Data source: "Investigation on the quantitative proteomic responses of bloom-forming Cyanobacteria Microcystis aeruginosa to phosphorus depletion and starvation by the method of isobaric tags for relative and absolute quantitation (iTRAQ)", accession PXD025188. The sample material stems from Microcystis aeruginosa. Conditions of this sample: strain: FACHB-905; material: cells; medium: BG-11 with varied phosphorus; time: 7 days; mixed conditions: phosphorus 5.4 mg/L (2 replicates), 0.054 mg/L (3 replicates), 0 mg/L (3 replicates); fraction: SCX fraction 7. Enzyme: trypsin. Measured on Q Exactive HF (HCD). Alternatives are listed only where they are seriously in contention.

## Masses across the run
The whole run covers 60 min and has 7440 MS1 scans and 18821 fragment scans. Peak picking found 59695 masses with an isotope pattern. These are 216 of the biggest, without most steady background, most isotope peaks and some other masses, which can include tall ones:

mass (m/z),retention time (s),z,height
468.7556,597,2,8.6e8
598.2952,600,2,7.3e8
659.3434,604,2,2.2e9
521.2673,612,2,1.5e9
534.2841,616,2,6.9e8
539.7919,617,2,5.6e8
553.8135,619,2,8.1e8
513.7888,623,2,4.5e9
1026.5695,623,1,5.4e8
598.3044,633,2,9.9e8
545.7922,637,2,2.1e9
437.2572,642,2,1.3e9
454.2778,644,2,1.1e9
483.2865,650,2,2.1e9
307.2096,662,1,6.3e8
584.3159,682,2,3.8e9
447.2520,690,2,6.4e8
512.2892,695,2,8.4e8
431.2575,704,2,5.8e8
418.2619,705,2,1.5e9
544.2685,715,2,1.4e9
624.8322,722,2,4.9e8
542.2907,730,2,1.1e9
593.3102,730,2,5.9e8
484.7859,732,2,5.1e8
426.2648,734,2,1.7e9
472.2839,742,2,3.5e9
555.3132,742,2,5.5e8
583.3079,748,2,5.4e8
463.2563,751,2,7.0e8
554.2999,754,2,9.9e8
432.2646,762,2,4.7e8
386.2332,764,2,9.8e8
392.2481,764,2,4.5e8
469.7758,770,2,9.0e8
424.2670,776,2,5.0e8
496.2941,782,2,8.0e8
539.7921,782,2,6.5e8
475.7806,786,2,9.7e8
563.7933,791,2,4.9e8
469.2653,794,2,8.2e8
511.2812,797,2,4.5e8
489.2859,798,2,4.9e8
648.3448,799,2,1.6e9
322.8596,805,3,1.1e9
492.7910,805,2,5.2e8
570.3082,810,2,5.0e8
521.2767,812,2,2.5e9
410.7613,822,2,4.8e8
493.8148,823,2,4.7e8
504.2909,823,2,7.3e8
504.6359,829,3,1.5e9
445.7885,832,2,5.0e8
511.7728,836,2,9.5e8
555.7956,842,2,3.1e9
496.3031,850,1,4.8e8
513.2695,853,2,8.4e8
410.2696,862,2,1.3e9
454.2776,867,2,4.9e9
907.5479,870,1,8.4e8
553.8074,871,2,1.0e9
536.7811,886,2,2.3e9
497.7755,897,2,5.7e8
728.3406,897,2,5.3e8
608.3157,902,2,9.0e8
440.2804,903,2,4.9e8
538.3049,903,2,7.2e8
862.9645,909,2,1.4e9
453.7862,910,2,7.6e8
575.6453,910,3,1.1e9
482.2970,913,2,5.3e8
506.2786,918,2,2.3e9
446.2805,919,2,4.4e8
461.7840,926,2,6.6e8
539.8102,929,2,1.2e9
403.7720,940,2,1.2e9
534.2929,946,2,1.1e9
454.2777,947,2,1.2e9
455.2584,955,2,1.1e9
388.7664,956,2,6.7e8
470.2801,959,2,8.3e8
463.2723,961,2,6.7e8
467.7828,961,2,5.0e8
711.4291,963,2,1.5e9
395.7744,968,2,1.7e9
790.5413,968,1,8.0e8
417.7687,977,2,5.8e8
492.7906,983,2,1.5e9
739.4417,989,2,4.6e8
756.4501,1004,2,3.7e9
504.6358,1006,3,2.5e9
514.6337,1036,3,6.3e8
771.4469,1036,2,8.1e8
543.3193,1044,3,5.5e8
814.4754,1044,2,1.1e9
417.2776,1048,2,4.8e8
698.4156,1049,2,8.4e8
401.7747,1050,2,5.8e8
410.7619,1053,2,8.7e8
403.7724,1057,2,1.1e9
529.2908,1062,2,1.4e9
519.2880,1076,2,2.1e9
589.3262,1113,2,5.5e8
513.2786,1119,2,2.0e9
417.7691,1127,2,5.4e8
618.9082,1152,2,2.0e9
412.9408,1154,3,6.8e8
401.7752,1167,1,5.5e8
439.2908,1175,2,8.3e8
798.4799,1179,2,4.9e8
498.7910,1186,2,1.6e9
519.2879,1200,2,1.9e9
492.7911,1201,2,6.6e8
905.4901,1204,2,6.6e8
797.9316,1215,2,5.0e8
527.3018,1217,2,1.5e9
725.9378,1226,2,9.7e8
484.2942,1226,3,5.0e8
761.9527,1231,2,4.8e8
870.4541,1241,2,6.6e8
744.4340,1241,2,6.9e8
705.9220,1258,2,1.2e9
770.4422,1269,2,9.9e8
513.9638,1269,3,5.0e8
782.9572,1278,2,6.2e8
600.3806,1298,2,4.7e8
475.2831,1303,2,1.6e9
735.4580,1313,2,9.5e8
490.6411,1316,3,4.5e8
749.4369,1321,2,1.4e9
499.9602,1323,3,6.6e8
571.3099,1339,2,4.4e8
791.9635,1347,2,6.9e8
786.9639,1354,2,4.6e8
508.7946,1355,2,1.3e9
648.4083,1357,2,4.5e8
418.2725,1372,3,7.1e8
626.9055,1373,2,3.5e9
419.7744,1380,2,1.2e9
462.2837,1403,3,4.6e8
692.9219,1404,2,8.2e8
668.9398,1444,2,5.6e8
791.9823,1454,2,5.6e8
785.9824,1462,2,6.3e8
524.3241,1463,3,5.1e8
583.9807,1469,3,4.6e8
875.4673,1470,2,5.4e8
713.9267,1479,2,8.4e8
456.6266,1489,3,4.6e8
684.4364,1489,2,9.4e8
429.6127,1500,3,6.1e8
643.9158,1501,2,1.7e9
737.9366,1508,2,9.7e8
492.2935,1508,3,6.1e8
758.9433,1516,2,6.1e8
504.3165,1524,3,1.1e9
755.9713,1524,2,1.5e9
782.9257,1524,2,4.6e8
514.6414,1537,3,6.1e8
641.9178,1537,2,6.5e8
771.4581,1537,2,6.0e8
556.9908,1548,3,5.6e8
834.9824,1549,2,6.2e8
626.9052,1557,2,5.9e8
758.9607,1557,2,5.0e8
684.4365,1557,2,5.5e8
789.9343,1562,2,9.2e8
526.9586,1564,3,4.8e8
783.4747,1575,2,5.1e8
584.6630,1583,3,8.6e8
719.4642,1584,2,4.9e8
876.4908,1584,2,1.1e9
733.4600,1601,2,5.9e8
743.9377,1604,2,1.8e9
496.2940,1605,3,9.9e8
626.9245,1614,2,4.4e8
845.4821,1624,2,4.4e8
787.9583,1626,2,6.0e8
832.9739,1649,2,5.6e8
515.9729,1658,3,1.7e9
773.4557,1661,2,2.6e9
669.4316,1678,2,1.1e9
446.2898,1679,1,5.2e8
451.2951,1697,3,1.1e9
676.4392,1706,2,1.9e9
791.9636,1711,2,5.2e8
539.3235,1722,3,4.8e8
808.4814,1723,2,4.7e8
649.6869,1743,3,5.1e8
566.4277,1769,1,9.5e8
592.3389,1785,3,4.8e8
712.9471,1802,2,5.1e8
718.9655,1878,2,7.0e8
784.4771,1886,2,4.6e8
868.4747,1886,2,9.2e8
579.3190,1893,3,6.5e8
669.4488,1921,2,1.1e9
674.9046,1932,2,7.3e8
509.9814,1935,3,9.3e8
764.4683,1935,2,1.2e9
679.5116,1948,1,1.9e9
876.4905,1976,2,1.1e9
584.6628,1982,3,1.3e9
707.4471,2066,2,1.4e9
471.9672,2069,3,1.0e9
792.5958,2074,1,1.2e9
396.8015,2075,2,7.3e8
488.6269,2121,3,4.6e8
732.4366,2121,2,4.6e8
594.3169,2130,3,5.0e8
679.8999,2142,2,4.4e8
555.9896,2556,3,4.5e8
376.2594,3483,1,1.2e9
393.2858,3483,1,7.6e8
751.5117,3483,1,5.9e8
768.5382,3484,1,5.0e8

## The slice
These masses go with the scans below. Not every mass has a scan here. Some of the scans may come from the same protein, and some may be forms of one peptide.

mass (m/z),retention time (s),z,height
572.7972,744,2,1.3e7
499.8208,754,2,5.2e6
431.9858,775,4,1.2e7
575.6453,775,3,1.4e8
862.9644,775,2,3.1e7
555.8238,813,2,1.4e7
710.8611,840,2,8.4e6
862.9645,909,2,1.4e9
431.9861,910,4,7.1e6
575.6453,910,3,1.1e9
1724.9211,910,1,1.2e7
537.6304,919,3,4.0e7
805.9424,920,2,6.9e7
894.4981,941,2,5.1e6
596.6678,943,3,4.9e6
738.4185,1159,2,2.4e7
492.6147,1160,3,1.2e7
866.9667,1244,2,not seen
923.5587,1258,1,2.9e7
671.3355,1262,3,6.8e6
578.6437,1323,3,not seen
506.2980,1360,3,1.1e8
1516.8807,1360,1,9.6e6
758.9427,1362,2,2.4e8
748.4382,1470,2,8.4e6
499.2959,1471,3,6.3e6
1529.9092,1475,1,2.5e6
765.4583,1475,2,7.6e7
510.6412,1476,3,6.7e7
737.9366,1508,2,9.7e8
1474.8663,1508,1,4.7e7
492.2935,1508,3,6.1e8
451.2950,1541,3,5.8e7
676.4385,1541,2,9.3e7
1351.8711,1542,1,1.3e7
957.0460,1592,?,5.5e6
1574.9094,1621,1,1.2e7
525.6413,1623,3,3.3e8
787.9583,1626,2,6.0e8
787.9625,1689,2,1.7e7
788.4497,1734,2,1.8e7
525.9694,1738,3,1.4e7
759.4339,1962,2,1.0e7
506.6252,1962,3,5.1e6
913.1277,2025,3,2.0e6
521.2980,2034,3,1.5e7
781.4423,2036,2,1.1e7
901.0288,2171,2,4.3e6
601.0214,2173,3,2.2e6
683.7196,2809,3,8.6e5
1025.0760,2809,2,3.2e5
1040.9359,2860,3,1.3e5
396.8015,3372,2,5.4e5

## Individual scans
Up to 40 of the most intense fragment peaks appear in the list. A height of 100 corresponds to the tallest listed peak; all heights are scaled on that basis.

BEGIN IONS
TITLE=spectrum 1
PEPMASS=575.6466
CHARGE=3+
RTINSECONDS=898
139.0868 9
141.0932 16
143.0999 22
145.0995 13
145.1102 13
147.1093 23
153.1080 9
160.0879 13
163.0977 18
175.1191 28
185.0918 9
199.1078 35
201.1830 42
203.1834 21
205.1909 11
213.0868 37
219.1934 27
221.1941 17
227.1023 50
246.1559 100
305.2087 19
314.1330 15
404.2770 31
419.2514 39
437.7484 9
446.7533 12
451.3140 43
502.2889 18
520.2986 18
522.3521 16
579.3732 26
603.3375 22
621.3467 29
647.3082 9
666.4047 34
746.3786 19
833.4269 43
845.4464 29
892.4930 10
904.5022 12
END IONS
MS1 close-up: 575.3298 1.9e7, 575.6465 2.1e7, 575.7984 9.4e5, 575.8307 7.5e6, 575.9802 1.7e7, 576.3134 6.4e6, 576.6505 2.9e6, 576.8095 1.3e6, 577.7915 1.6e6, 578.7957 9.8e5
Call: (itraq8)-NTTPDPESGAK(itraq8) - secure, 99%
Protein: Photosystem I reaction center subunit III (psaF, B0JUV3)
Peak labels:
451.31  y1
522.35  y2
579.37  y3
666.40  y4
892.49  y6
446.75  y6^2
419.25  b1
520.30  b2
621.35  b3
833.43  b5
437.75  y6-18^2
502.29  b2-18
603.34  b3-18
314.13  internal TPD
305.21  cleaved tag

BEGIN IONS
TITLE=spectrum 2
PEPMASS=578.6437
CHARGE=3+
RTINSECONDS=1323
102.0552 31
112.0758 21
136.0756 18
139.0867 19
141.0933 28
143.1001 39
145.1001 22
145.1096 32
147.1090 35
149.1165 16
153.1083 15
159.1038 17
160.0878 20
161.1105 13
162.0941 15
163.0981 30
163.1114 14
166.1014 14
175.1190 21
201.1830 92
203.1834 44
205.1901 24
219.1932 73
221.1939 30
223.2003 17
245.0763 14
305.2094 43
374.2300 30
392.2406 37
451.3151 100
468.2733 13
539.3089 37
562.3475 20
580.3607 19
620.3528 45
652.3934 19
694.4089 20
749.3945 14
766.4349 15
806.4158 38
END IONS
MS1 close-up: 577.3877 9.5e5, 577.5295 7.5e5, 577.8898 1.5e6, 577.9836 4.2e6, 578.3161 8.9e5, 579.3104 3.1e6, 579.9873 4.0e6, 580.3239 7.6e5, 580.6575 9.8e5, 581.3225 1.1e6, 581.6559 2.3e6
Call: (itraq8)-SLN(deam)EGFSGGEK(itraq8) - secure, 98%
Protein: ABC-transporter ATP-binding protein (MAE_23080, B0JGC5)
Peak labels:
451.32  y1
580.36  y2
694.41  y4
392.24  b1
620.35  b3
749.39  b4
806.42  b5
562.35  y2-18
102.06  imm. E
305.21  cleaved tag

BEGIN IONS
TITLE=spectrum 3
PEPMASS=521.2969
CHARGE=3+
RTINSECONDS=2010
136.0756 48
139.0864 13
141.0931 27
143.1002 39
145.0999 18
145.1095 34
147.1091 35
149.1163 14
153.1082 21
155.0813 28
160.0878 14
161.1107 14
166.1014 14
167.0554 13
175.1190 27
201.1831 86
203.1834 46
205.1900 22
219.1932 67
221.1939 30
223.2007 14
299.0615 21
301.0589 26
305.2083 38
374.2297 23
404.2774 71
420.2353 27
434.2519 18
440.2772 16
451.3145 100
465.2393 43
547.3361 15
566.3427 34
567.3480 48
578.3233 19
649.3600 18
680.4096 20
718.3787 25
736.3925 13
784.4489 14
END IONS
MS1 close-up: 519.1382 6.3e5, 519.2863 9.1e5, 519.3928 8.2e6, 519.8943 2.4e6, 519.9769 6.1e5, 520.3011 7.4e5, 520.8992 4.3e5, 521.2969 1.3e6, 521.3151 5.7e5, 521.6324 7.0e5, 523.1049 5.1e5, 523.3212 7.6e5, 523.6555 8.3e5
Call: (itraq8)-C(cam)LASFIDK(itraq8) - secure, 99%
Protein: T6SS Phospholipase effector Tle1-like catalytic domain-containing protein (MAE_60080, B0JJX6)
Peak labels:
451.31  y1
566.34  y2
465.24  b1
578.32  b2
649.36  b3
736.39  b4
718.38  b4-18
305.21  cleaved tag

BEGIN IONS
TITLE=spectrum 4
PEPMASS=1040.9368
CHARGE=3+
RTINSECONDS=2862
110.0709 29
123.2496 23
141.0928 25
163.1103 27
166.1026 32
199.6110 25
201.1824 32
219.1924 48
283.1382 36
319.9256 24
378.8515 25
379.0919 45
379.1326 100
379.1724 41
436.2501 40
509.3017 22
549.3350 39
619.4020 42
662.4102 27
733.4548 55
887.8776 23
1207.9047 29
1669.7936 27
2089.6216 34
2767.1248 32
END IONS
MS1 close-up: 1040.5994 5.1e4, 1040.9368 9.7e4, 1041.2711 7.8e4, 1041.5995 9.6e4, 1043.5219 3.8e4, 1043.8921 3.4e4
Call: (itraq8)-MLLAPANLLILDEPTNHLDIPAK(itraq8) - uncertain, 60%
Protein: ABC-transporter ATP-binding protein (MAE_41610, B0JS25), if the peptide is right
Peak labels:
619.40  y3
436.25  b1
549.34  b2
662.41  b3
733.45  b4
283.14  internal PAN
509.30  internal PANLL
110.07  imm. H

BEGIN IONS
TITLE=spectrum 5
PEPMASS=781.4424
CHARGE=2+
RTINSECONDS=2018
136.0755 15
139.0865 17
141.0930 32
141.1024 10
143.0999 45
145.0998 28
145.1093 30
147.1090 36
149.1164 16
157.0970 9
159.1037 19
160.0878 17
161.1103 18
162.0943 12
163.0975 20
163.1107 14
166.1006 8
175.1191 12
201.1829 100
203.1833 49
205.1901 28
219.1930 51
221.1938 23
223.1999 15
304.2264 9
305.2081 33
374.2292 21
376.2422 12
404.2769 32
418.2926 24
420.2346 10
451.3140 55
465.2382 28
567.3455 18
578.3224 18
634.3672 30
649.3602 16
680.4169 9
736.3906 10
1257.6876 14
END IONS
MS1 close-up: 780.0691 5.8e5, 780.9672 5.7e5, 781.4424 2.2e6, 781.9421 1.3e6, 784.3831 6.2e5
The same neutral mass as scan 3, in a different charge state and at about the same time. Recurring here: scan 3's b1, b2, b3, b4 and y1.
Call: (itraq8)-C(cam)LASFIDK(itraq8) - probable, 90%
Protein: T6SS Phospholipase effector Tle1-like catalytic domain-containing protein (MAE_60080, B0JJX6)
Peak labels:
451.31  y1
465.24  b1
578.32  b2
649.36  b3
736.39  b4
305.21  cleaved tag

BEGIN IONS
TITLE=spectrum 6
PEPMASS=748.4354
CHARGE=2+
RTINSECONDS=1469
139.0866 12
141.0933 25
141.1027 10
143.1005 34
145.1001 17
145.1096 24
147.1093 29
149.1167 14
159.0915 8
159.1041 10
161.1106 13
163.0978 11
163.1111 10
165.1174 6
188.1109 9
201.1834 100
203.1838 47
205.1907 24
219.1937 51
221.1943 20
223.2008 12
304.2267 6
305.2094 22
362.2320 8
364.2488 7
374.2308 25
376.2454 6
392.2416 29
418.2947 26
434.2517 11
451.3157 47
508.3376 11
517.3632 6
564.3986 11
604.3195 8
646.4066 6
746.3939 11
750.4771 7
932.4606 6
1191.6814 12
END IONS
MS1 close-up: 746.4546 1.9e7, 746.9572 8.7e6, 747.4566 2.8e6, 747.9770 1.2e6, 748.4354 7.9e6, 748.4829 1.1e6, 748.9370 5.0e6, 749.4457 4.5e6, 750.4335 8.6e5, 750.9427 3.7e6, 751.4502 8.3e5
Call: (itraq8)-SPDAAWIK(itraq8) - secure, 99%
Protein: Putative restriction endonuclease domain-containing protein (MAE_62230, B0JL46)
Peak labels:
451.32  y1
564.40  y2
750.48  y3
392.24  b1
604.32  b3
746.39  b5
364.25  a1
159.09  imm. W
305.21  cleaved tag

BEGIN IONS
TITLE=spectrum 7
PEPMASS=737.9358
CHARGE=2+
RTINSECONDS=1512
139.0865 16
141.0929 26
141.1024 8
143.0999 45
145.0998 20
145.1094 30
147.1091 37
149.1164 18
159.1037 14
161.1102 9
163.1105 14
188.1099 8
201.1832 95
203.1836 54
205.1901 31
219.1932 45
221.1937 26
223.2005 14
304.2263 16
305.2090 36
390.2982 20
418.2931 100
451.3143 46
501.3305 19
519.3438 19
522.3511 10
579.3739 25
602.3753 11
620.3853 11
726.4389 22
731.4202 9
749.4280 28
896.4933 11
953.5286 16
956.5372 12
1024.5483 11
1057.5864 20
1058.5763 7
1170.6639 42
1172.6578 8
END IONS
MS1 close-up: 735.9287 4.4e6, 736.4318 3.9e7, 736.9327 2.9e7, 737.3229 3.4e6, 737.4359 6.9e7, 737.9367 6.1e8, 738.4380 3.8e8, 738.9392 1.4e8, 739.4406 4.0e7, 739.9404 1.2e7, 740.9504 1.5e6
Call: (itraq8)-LTTEFGAK(itraq8) - secure, 99%
Protein: Photosystem II extrinsic protein U (psbU, B0JNP1)
Peak labels:
451.31  y1
522.35  y2
579.37  y3
726.44  y4
956.54  y6
1057.59  y7
418.29  b1
519.34  b2
620.39  b3
749.43  b4
896.49  b5
953.53  b6
1024.55  b7
501.33  b2-18
602.38  b3-18
731.42  b4-18
390.30  a1
305.21  cleaved tag

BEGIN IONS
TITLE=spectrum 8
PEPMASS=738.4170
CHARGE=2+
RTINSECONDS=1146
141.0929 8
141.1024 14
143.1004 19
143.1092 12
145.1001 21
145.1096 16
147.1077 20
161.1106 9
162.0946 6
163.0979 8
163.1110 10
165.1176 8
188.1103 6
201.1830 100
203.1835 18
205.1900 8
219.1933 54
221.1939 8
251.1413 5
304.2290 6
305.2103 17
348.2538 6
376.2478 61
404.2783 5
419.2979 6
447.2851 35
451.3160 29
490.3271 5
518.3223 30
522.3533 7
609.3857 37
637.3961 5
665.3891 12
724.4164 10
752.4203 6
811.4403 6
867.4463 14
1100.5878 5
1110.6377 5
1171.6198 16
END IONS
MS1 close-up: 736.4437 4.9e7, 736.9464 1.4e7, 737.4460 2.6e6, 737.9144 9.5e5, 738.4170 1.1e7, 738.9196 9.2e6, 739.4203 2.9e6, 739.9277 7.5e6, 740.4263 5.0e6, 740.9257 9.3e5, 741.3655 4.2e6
Call: (itraq8)-AAAFSN(deam)SAK(itraq8) - secure, 99%
Protein: Large ribosomal subunit protein uL15 (rplO, B0JHY6)
Peak labels:
451.32  y1
522.35  y2
609.39  y3
724.42  y4
811.44  y5
1100.59  y8
376.25  b1
447.29  b2
518.32  b3
665.39  b4
752.42  b5
867.45  b6
348.25  a1
490.33  a3
637.40  a4
305.21  cleaved tag

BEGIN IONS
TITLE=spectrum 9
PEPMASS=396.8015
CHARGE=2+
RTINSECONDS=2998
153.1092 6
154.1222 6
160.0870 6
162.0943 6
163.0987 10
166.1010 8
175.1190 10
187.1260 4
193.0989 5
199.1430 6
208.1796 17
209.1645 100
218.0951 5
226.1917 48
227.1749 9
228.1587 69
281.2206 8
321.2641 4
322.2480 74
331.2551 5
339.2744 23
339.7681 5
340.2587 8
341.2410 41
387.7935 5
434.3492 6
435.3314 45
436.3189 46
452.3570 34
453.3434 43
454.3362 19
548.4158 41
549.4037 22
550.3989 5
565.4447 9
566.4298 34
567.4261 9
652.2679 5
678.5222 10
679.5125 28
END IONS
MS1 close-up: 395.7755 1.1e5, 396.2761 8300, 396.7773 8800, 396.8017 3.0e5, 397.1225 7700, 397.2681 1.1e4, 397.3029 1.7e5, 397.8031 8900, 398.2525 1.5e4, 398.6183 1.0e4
Call: no confident match

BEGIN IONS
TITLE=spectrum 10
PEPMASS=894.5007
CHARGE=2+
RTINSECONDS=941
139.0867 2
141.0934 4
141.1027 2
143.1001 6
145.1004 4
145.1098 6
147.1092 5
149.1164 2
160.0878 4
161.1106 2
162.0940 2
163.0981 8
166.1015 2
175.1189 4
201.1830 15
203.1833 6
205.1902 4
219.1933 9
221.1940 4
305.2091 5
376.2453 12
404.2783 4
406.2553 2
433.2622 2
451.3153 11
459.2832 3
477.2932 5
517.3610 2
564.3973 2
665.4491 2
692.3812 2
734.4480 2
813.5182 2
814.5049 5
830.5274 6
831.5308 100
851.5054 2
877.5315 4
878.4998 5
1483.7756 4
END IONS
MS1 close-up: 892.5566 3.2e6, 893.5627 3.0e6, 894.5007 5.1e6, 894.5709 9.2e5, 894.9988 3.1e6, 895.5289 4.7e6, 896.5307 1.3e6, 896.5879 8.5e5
Call: (itraq8)-ATTNSNTETLK(itraq8) - secure, 99%
Protein: Extracellular solute-binding protein (MAE_25130, B0JHI3)
Peak labels:
451.32  y1
564.40  y2
665.45  y3
376.25  b1
477.29  b2
692.38  b4
877.53  y5-18
878.50  y5-17
459.28  b2-18
305.21  cleaved tag

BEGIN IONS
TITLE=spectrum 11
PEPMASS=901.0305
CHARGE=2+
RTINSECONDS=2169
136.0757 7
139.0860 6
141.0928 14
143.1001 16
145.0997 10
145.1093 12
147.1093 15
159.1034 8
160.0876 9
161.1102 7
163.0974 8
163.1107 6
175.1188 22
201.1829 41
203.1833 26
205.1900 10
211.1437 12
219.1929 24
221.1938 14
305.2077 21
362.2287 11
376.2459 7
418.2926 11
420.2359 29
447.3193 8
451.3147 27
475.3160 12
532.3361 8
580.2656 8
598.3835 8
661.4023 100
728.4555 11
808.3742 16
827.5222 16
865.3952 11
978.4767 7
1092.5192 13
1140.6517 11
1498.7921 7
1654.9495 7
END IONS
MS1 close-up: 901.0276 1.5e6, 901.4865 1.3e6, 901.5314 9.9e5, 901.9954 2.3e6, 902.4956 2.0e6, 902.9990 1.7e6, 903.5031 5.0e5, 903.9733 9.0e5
Call: (itraq8)-GLGPVVPTDPLIYR - secure, 99%
Protein: Cyanate hydratase (cynS, B0JRV9)
Peak labels:
175.12  y1
661.40  y5
362.23  b1
475.32  b2
532.34  b3
728.46  b5
827.52  b6
1140.65  b9
447.32  a2
136.08  imm. Y

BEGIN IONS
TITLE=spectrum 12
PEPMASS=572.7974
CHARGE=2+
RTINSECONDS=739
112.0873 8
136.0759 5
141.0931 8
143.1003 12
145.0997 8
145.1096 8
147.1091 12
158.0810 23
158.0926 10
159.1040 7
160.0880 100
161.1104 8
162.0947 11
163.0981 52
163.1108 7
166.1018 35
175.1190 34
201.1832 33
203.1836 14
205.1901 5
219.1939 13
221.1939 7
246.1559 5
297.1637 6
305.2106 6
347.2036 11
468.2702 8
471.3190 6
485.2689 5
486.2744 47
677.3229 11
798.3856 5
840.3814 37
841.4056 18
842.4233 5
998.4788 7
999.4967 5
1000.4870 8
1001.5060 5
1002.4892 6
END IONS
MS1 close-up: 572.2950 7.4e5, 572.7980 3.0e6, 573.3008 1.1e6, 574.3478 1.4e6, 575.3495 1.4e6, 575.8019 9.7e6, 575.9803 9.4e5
Call: (itraq8)-YSNETAR - probable, 90%
Protein: Extracellular solute-binding protein (MAE_25130, B0JHI3)
Peak labels:
175.12  y1
246.16  y2
347.20  y3
677.32  y6
468.27  b1
798.39  b4
158.09  y1-17
112.09  imm. R-17
136.08  imm. Y
305.21  cleaved tag

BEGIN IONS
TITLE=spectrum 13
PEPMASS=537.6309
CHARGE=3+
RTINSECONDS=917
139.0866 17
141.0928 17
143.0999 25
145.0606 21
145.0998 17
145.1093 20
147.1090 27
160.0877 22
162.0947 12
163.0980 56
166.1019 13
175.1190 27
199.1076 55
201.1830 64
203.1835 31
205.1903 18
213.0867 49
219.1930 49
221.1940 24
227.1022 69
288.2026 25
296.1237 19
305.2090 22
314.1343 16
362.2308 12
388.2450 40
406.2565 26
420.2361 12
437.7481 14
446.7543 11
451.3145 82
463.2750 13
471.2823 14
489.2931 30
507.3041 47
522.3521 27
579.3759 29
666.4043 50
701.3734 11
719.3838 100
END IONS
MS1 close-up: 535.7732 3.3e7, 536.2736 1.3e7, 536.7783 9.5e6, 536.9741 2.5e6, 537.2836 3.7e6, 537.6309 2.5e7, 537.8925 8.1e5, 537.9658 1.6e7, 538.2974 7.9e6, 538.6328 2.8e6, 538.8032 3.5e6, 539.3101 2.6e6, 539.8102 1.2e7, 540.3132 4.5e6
Compared with scan 1, this peptide measures about 114.05 Da lighter. The peaks in common include that scan's y1, y2, y3, y4 and y6^2. Shifted by that mass: that scan's b2 to 406.26 (b1 here), b3 to 507.30 (b2 here), b5 to 719.38 (b4 here).
Call: (itraq8)-TTPDPESGAK(itraq8) - secure, 99%
Protein: Photosystem I reaction center subunit III (psaF, B0JUV3)
Peak labels:
451.31  y1
522.35  y2
579.38  y3
666.40  y4
446.75  y6^2
406.26  b1
507.30  b2
719.38  b4
437.75  y6-18^2
489.29  b2-18
701.37  b4-18
296.12  internal TPD-18
314.13  internal TPD
305.21  cleaved tag

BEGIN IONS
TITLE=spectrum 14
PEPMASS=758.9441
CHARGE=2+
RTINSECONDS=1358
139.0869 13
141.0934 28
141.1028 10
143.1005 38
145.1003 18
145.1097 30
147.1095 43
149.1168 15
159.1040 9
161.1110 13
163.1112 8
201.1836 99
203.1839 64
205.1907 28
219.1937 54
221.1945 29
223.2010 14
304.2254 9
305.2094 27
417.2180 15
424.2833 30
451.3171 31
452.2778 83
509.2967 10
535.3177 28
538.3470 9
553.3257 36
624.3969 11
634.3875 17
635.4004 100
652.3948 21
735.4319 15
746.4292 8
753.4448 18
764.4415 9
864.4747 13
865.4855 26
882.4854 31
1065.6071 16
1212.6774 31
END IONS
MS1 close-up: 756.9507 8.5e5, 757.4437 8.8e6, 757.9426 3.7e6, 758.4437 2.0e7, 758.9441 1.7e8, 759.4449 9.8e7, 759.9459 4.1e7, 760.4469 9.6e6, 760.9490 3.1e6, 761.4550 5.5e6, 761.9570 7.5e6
Call: (itraq8)-FTVTEPSK(itraq8) - secure, 99%
Protein: Photosystem II extrinsic protein U (psbU, B0JNP1)
Peak labels:
451.32  y1
538.35  y2
635.40  y3
764.44  y4
865.49  y5
1065.61  y7
452.28  b1
553.33  b2
652.39  b3
753.44  b4
882.49  b5
746.43  y4-18
535.32  b2-18
634.39  b3-18
735.43  b4-18
864.47  b5-18
424.28  a1
624.40  a3
305.21  cleaved tag

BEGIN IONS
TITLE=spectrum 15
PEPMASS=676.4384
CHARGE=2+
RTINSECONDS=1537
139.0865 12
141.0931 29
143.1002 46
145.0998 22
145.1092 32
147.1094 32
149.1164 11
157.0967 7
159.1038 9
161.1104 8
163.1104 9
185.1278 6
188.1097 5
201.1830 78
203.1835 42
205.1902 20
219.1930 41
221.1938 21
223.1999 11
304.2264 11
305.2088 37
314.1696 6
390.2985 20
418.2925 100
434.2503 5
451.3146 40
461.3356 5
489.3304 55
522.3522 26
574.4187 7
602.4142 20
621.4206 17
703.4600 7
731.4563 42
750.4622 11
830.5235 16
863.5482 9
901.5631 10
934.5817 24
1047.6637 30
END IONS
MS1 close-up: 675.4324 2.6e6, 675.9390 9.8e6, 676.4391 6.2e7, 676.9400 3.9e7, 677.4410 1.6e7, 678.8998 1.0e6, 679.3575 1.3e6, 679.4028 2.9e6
Call: (itraq8)-IALEVAK(itraq8) - secure, 99%
Protein: 4-hydroxy-3-methylbut-2-en-1-yl diphosphate synthase (ferredoxin) (ispG, B0JJJ8)
Peak labels:
451.31  y1
522.35  y2
621.42  y3
750.46  y4
863.55  y5
934.58  y6
418.29  b1
489.33  b2
602.41  b3
731.46  b4
830.52  b5
901.56  b6
390.30  a1
461.34  a2
574.42  a3
703.46  a4
185.13  internal AL
314.17  internal ALE
305.21  cleaved tag

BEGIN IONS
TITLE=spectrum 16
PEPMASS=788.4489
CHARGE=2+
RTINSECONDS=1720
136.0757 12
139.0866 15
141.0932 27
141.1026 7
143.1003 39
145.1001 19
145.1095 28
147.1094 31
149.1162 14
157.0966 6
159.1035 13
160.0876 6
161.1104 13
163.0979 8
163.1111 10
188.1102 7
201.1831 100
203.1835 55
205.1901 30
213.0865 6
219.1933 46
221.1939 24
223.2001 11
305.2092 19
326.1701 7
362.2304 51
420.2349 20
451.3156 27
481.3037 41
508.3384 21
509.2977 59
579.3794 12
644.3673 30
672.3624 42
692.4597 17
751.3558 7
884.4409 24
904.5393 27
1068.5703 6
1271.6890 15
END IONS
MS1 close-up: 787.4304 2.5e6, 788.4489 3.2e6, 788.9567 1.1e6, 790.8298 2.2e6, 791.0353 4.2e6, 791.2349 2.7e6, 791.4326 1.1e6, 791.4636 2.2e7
Call: (itraq8)-GFYPN(deam)LAGK(itraq8) - secure, 98%
Protein: Photosystem II extrinsic protein U (psbU, B0JNP1)
Peak labels:
451.32  y1
508.34  y2
579.38  y3
692.46  y4
904.54  y6
362.23  b1
509.30  b2
672.36  b3
884.44  b5
1068.57  b7
481.30  a2
644.37  a3
326.17  internal PN(deam)L
136.08  imm. Y
305.21  cleaved tag

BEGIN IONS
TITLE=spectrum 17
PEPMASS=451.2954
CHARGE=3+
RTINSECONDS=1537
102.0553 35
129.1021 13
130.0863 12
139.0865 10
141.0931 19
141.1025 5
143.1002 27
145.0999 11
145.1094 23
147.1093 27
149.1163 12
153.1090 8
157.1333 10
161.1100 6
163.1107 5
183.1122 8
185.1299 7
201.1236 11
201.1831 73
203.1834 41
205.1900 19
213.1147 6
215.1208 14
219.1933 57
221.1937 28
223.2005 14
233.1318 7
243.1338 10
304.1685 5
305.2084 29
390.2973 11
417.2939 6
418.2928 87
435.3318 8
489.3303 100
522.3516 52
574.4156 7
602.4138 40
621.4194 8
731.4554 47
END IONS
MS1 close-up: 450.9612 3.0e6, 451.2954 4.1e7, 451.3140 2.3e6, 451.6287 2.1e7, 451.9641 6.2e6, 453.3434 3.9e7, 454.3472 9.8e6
Same neutral mass as scan 15, in a different charge state and at about the same time. Shared peaks include that scan's b1, b2, b3, b4, y2 and y3.
Call: (itraq8)-IALEVAK(itraq8) - probable, 95%
Protein: 4-hydroxy-3-methylbut-2-en-1-yl diphosphate synthase (ferredoxin) (ispG, B0JJJ8)
Peak labels:
522.35  y2
621.42  y3
418.29  b1
489.33  b2
602.41  b3
731.46  b4
390.30  a1
574.42  a3
102.06  imm. E
305.21  cleaved tag

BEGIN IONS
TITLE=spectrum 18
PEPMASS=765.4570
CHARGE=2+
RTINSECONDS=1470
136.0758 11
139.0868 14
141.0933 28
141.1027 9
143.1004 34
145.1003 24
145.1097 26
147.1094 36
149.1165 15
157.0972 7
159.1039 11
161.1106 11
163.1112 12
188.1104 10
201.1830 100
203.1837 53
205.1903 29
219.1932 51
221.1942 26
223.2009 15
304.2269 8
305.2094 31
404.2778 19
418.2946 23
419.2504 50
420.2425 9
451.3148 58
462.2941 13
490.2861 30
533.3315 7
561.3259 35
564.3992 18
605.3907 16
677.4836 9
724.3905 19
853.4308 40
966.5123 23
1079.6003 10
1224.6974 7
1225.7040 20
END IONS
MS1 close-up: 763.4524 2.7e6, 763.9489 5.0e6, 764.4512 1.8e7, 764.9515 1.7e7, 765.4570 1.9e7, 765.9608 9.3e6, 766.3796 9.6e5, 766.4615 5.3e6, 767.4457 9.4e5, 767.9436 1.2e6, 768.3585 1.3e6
Call: (itraq8)-NAAYEIIK(itraq8) - secure, 99%
Protein: L-lactate dehydrogenase (ldh, B0JP45)
Peak labels:
451.31  y1
564.40  y2
677.48  y3
419.25  b1
490.29  b2
561.33  b3
724.39  b4
853.43  b5
966.51  b6
1079.60  b7
462.29  a2
533.33  a3
136.08  imm. Y
305.21  cleaved tag

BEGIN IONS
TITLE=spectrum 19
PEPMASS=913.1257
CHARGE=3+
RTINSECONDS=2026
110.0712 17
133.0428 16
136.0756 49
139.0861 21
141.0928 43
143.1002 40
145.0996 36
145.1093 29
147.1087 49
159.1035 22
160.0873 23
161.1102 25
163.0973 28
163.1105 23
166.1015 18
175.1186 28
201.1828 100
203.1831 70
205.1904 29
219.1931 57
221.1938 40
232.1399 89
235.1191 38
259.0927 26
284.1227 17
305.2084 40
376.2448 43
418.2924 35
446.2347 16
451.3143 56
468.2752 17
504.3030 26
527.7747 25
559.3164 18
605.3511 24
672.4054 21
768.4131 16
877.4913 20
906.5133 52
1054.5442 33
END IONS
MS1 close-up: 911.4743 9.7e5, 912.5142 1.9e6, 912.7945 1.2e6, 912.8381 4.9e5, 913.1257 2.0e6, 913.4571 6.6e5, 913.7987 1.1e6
Call: (itraq8)-AQTYSQALC(cam)GPEGYPHLIVDGR via the M+1 peak - secure, 99%
Protein: Photosystem I reaction center subunit III (psaF, B0JUV3)
Peak labels:
175.12  y1
232.14  y2
446.23  y4
559.32  y5
672.41  y6
906.51  y8
376.24  b1
504.30  b2
605.35  b3
768.41  b4
1054.54  b7
284.12  internal GPE
110.07  imm. H
133.04  imm. C(cam)
136.08  imm. Y

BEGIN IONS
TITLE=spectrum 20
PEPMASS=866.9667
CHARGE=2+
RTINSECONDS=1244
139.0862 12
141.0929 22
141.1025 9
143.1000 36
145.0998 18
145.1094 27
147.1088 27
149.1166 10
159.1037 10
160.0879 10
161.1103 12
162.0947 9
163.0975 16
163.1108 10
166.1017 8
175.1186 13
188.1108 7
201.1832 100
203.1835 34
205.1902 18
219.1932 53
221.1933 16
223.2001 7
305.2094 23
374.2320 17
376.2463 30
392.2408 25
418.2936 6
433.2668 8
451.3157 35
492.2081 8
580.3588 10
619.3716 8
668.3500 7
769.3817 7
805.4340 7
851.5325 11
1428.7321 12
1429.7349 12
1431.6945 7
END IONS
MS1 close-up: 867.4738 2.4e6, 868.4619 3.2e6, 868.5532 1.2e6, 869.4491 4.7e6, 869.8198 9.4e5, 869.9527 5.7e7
Against scan 2, the neutral mass is about 0.99 Da lighter. The peaks in common include scan 2's b1, y1 and y2. Shifted by that mass: scan 2's b3 to 619.37, b5 to 805.43.
Call: (itraq8)-SLNEGFSGGEK(itraq8) - probable, 90%
Protein: ABC-transporter ATP-binding protein (MAE_23080, B0JGC5)
Peak labels:
451.32  y1
580.36  y2
392.24  b1
619.37  b3
805.43  b5
305.21  cleaved tag

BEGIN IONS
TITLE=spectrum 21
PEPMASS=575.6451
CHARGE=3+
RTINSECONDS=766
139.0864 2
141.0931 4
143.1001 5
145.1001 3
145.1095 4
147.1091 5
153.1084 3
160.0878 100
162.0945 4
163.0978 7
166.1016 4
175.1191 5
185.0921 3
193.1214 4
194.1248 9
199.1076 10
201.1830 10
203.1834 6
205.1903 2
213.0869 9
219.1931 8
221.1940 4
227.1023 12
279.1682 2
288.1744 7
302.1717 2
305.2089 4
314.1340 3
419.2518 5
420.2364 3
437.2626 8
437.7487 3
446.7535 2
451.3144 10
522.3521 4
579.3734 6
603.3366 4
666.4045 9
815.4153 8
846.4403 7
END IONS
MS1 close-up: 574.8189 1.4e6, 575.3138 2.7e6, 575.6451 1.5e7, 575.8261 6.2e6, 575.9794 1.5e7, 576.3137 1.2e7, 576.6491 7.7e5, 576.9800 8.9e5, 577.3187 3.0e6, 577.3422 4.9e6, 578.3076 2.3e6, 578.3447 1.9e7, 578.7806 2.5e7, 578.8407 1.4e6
The same precursor as scan 1, but 2 min earlier. The peaks in common include that scan's b1, y1, y2, y3, y4 and y6^2.
Call: (itraq8)-NTTPDPESGAK(itraq8) - secure, 99%
Protein: Photosystem I reaction center subunit III (psaF, B0JUV3)
Peak labels:
451.31  y1
522.35  y2
579.37  y3
666.40  y4
446.75  y6^2
419.25  b1
437.75  y6-18^2
603.34  b3-18
815.42  b5-18
305.21  cleaved tag

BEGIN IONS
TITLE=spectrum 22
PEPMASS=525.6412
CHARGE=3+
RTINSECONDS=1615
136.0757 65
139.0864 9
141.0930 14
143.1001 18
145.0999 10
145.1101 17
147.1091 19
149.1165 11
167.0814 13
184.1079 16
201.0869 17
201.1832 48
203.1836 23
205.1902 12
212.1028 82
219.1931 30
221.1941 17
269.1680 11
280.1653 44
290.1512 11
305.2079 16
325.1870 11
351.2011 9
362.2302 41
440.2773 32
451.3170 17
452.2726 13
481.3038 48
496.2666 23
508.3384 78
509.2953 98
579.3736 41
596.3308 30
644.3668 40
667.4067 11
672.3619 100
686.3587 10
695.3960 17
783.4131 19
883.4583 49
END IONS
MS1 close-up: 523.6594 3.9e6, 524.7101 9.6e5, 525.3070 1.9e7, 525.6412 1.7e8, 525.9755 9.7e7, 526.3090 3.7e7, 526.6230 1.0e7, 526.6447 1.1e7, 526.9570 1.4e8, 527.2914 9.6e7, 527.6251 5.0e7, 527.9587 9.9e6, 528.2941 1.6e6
Against scan 16, this peptide measures about 0.98 Da lighter. The peaks in common include that scan's b1, b2, b3, y1, y2 and y3. Moved by the same mass: that scan's b5 to 883.46.
Call: (itraq8)-GFYPNLAGK(itraq8) - secure, 99%
Protein: Photosystem II extrinsic protein U (psbU, B0JNP1)
Peak labels:
451.32  y1
508.34  y2
579.37  y3
452.27  y6^2
362.23  b1
509.30  b2
672.36  b3
883.46  b5
481.30  a2
644.37  a3
184.11  internal PN-28
212.10  internal PN
325.19  internal PNL
136.08  imm. Y

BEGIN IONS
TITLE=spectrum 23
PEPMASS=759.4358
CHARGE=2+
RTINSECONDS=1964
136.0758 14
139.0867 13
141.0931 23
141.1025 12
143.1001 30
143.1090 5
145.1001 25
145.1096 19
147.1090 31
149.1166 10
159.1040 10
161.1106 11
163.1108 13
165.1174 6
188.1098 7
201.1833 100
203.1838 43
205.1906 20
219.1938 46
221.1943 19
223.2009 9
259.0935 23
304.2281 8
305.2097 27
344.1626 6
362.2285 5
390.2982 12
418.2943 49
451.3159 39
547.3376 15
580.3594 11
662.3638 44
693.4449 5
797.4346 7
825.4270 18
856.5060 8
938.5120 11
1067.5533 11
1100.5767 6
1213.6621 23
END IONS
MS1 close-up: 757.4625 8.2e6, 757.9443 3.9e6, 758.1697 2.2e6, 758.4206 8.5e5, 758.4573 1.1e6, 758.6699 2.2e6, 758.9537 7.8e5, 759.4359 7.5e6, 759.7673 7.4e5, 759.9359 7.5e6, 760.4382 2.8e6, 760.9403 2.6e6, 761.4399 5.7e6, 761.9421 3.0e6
Call: (itraq8)-IEDYLEK(itraq8) - secure, 99%
Protein: Peptide chain release factor 3 (prfC, B0JIY7)
Peak labels:
451.32  y1
580.36  y2
693.44  y3
856.51  y4
1100.58  y6
418.29  b1
547.34  b2
662.36  b3
825.43  b4
938.51  b5
1067.55  b6
390.30  a1
797.43  a4
136.08  imm. Y
305.21  cleaved tag

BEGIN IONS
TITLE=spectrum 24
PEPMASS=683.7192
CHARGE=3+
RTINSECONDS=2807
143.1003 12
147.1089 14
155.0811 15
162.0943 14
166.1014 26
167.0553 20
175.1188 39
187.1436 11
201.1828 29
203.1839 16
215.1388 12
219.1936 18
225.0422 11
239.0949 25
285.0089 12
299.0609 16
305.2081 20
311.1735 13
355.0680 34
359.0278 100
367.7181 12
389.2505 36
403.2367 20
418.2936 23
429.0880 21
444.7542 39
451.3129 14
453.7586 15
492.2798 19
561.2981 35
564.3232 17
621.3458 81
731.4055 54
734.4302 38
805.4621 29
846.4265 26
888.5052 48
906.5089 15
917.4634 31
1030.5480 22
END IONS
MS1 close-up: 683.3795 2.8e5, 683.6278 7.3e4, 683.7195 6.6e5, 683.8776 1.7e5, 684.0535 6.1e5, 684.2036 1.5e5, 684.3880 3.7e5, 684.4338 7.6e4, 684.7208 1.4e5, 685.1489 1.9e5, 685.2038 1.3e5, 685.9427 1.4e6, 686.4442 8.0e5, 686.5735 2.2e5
Call: (itraq8)-STAGIATLLADGIGDTIR - secure, 99%
Protein: 4-hydroxy-3-methylbut-2-en-1-yl diphosphate synthase (ferredoxin) (ispG, B0JJJ8)
Peak labels:
175.12  y1
389.25  y3
561.30  y5
731.41  y7
846.43  y8
917.46  y9
1030.55  y10
564.32  b3
621.35  b4
734.43  b5
805.46  b6
906.51  b7
888.51  b7-18
187.14  internal TL-28
215.14  internal TL
305.21  cleaved tag

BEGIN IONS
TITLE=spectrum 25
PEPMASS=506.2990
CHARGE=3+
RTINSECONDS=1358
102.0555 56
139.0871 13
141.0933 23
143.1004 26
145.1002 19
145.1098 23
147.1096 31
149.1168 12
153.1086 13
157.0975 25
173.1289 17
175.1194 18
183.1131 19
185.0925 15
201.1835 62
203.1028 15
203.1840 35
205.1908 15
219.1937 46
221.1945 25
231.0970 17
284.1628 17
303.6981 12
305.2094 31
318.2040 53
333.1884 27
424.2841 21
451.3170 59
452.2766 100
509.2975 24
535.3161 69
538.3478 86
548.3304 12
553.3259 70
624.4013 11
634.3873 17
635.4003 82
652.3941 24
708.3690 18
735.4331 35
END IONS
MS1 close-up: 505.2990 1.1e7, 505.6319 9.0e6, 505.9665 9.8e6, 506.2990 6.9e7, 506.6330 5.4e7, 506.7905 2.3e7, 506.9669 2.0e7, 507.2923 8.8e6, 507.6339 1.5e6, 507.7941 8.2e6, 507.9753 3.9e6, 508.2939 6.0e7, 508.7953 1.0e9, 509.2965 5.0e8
Same neutral mass as scan 14, at another charge and at about the same time. The peaks in common include that scan's b1, b2, b3, y1, y2 and y3.
Call: (itraq8)-FTVTEPSK(itraq8) - secure, 99%
Protein: Photosystem II extrinsic protein U (psbU, B0JNP1)
Peak labels:
451.32  y1
538.35  y2
635.40  y3
318.20  y3^2
452.28  b1
553.33  b2
652.39  b3
535.32  b2-18
634.39  b3-18
735.43  b4-18
424.28  a1
624.40  a3
157.10  internal PS-28
185.09  internal PS
203.10  internal TE-28
231.10  internal TE
102.06  imm. E
305.21  cleaved tag

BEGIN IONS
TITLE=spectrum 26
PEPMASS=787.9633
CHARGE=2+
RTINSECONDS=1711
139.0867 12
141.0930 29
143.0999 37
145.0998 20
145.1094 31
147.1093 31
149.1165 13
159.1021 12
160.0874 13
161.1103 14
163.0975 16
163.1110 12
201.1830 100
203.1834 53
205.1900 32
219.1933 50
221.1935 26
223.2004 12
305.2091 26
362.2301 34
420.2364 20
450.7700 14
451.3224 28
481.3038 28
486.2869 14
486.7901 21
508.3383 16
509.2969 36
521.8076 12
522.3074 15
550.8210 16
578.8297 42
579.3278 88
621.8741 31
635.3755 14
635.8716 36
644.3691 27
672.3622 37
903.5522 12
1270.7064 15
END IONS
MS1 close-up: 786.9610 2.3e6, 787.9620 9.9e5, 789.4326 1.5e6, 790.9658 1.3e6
Same neutral mass as scan 22, in a different charge state, but 2 min later. Recurring here: scan 22's b1, b2, b3, y1 and y2.
Call: (itraq8)-GFYPNLAGK(itraq8) - probable, 90%
Protein: Photosystem II extrinsic protein U (psbU, B0JNP1)
Peak labels:
451.32  y1
508.34  y2
903.55  y6
362.23  b1
509.30  b2
672.36  b3
481.30  a2
644.37  a3
305.21  cleaved tag

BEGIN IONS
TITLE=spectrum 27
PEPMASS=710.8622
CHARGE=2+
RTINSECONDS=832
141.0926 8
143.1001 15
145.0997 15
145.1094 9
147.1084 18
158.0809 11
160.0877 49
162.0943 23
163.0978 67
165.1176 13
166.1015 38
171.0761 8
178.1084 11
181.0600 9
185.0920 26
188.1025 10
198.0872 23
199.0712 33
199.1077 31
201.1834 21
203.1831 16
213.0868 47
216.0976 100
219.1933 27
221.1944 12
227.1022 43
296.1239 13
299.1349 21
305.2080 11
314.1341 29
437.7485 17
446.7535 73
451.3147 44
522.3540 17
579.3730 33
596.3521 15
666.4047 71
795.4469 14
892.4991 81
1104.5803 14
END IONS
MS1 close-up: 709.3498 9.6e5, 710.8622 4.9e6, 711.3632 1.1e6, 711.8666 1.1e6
Against scan 21, the neutral mass is about 304.20 Da lighter. The peaks in common include scan 21's y1, y2, y3, y4 and y6^2.
Call: NTTPDPESGAK(itraq8) - secure, 99%
Protein: Photosystem I reaction center subunit III (psaF, B0JUV3)
Peak labels:
451.31  y1
522.35  y2
579.37  y3
666.40  y4
795.45  y5
892.50  y6
446.75  y6^2
1104.58  y8
216.10  b2
437.75  y6-18^2
198.09  b2-18
199.07  b2-17
299.13  b3-18
188.10  a2
185.09  internal PD-28
199.11  internal TP
213.09  internal PD
227.10  internal PE
296.12  internal TPD-18
314.13  internal TPD

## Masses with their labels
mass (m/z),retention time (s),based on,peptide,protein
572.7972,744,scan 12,(itraq8)-YSNETAR,Extracellular solute-binding protein (B0JHI3)
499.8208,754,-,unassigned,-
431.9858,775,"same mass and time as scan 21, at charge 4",(itraq8)-NTTPDPESGAK(itraq8),psaF
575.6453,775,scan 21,(itraq8)-NTTPDPESGAK(itraq8),psaF
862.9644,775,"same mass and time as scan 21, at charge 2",(itraq8)-NTTPDPESGAK(itraq8),psaF
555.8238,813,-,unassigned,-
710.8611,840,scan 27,NTTPDPESGAK(itraq8),psaF
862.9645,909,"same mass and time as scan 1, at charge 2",(itraq8)-NTTPDPESGAK(itraq8),psaF
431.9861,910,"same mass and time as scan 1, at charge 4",(itraq8)-NTTPDPESGAK(itraq8),psaF
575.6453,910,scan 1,(itraq8)-NTTPDPESGAK(itraq8),psaF
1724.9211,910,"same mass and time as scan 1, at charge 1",(itraq8)-NTTPDPESGAK(itraq8),psaF
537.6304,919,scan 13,(itraq8)-TTPDPESGAK(itraq8),psaF
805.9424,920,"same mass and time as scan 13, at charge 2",(itraq8)-TTPDPESGAK(itraq8),psaF
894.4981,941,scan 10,(itraq8)-ATTNSNTETLK(itraq8),Extracellular solute-binding protein (B0JHI3)
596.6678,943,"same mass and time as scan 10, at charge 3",(itraq8)-ATTNSNTETLK(itraq8),Extracellular solute-binding protein (B0JHI3)
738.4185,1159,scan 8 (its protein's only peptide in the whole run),(itraq8)-AAAFSN(deam)SAK(itraq8),rplO (rests on one peptide)
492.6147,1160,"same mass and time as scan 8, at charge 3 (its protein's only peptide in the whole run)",(itraq8)-AAAFSN(deam)SAK(itraq8),rplO (rests on one peptide)
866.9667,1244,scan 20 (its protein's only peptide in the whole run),(itraq8)-SLNEGFSGGEK(itraq8),ABC-transporter ATP-binding protein (B0JGC5) (rests on one peptide)
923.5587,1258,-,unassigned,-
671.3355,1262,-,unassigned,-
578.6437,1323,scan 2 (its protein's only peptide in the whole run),(itraq8)-SLN(deam)EGFSGGEK(itraq8),ABC-transporter ATP-binding protein (B0JGC5) (rests on one peptide)
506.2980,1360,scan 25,(itraq8)-FTVTEPSK(itraq8),psbU
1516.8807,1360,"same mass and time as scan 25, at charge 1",(itraq8)-FTVTEPSK(itraq8),psbU
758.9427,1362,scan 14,(itraq8)-FTVTEPSK(itraq8),psbU
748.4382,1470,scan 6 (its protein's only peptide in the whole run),(itraq8)-SPDAAWIK(itraq8),Putative restriction endonuclease domain-containing protein (B0JL46) (rests on one peptide)
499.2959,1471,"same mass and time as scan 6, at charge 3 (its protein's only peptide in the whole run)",(itraq8)-SPDAAWIK(itraq8),Putative restriction endonuclease domain-containing protein (B0JL46) (rests on one peptide)
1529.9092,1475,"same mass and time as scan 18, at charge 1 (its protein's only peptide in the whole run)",(itraq8)-NAAYEIIK(itraq8),ldh (rests on one peptide)
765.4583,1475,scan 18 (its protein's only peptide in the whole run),(itraq8)-NAAYEIIK(itraq8),ldh (rests on one peptide)
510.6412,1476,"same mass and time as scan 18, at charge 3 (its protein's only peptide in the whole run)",(itraq8)-NAAYEIIK(itraq8),ldh (rests on one peptide)
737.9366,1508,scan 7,(itraq8)-LTTEFGAK(itraq8),psbU
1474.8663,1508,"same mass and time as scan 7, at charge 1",(itraq8)-LTTEFGAK(itraq8),psbU
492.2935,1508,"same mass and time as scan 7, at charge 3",(itraq8)-LTTEFGAK(itraq8),psbU
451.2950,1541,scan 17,(itraq8)-IALEVAK(itraq8),ispG
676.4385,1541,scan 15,(itraq8)-IALEVAK(itraq8),ispG
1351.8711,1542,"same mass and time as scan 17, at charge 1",(itraq8)-IALEVAK(itraq8),ispG
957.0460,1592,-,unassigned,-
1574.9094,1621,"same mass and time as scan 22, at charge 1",(itraq8)-GFYPNLAGK(itraq8),psbU
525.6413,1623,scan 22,(itraq8)-GFYPNLAGK(itraq8),psbU
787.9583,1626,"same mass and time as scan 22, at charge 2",(itraq8)-GFYPNLAGK(itraq8),psbU
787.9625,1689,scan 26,(itraq8)-GFYPNLAGK(itraq8),psbU
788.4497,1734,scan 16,(itraq8)-GFYPN(deam)LAGK(itraq8),psbU
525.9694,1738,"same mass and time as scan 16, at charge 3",(itraq8)-GFYPN(deam)LAGK(itraq8),psbU
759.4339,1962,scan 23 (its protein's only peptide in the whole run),(itraq8)-IEDYLEK(itraq8),prfC (rests on one peptide)
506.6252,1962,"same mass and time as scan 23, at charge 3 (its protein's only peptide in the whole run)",(itraq8)-IEDYLEK(itraq8),prfC (rests on one peptide)
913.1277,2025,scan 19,(itraq8)-AQTYSQALC(cam)GPEGYPHLIVDGR via the M+1 peak,psaF
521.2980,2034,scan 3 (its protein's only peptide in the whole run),(itraq8)-C(cam)LASFIDK(itraq8),T6SS Phospholipase effector Tle1-like catalytic domain-containing protein (B0JJX6) (rests on one peptide)
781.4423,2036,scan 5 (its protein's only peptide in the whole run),(itraq8)-C(cam)LASFIDK(itraq8),T6SS Phospholipase effector Tle1-like catalytic domain-containing protein (B0JJX6) (rests on one peptide)
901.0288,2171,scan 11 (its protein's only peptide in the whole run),(itraq8)-GLGPVVPTDPLIYR,cynS (rests on one peptide)
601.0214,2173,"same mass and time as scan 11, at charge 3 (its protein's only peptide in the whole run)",(itraq8)-GLGPVVPTDPLIYR,cynS (rests on one peptide)
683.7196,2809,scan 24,(itraq8)-STAGIATLLADGIGDTIR,ispG
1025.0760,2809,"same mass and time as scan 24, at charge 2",(itraq8)-STAGIATLLADGIGDTIR,ispG
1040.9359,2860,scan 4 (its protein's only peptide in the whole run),(itraq8)-MLLAPANLLILDEPTNHLDIPAK(itraq8) (uncertain),"ABC-transporter ATP-binding protein (B0JS25), if the peptide is right (rests on one peptide)"
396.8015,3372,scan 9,unassigned,-

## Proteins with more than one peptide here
- Scans 1, 13, 19, 21 and 27: 3 peptides of Photosystem I reaction center subunit III (psaF, B0JUV3). These scans cover residues 46-56 and 58-79 of its 164 residues.
- Scans 7, 14, 16, 22, 25 and 26: 3 peptides of Photosystem II extrinsic protein U (psbU, B0JNP1). These scans cover residues 49-56, 72-80 and 114-121 of its 135 residues.
- Scans 10 and 12: 2 peptides of Extracellular solute-binding protein (MAE_25130, B0JHI3). These scans cover residues 34-44 and 193-199 of its 577 residues.
- Scans 15, 17 and 24: 2 peptides of 4-hydroxy-3-methylbut-2-en-1-yl diphosphate synthase (ferredoxin) (ispG, B0JJJ8). These scans cover residues 113-119 and 265-282 of its 406 residues.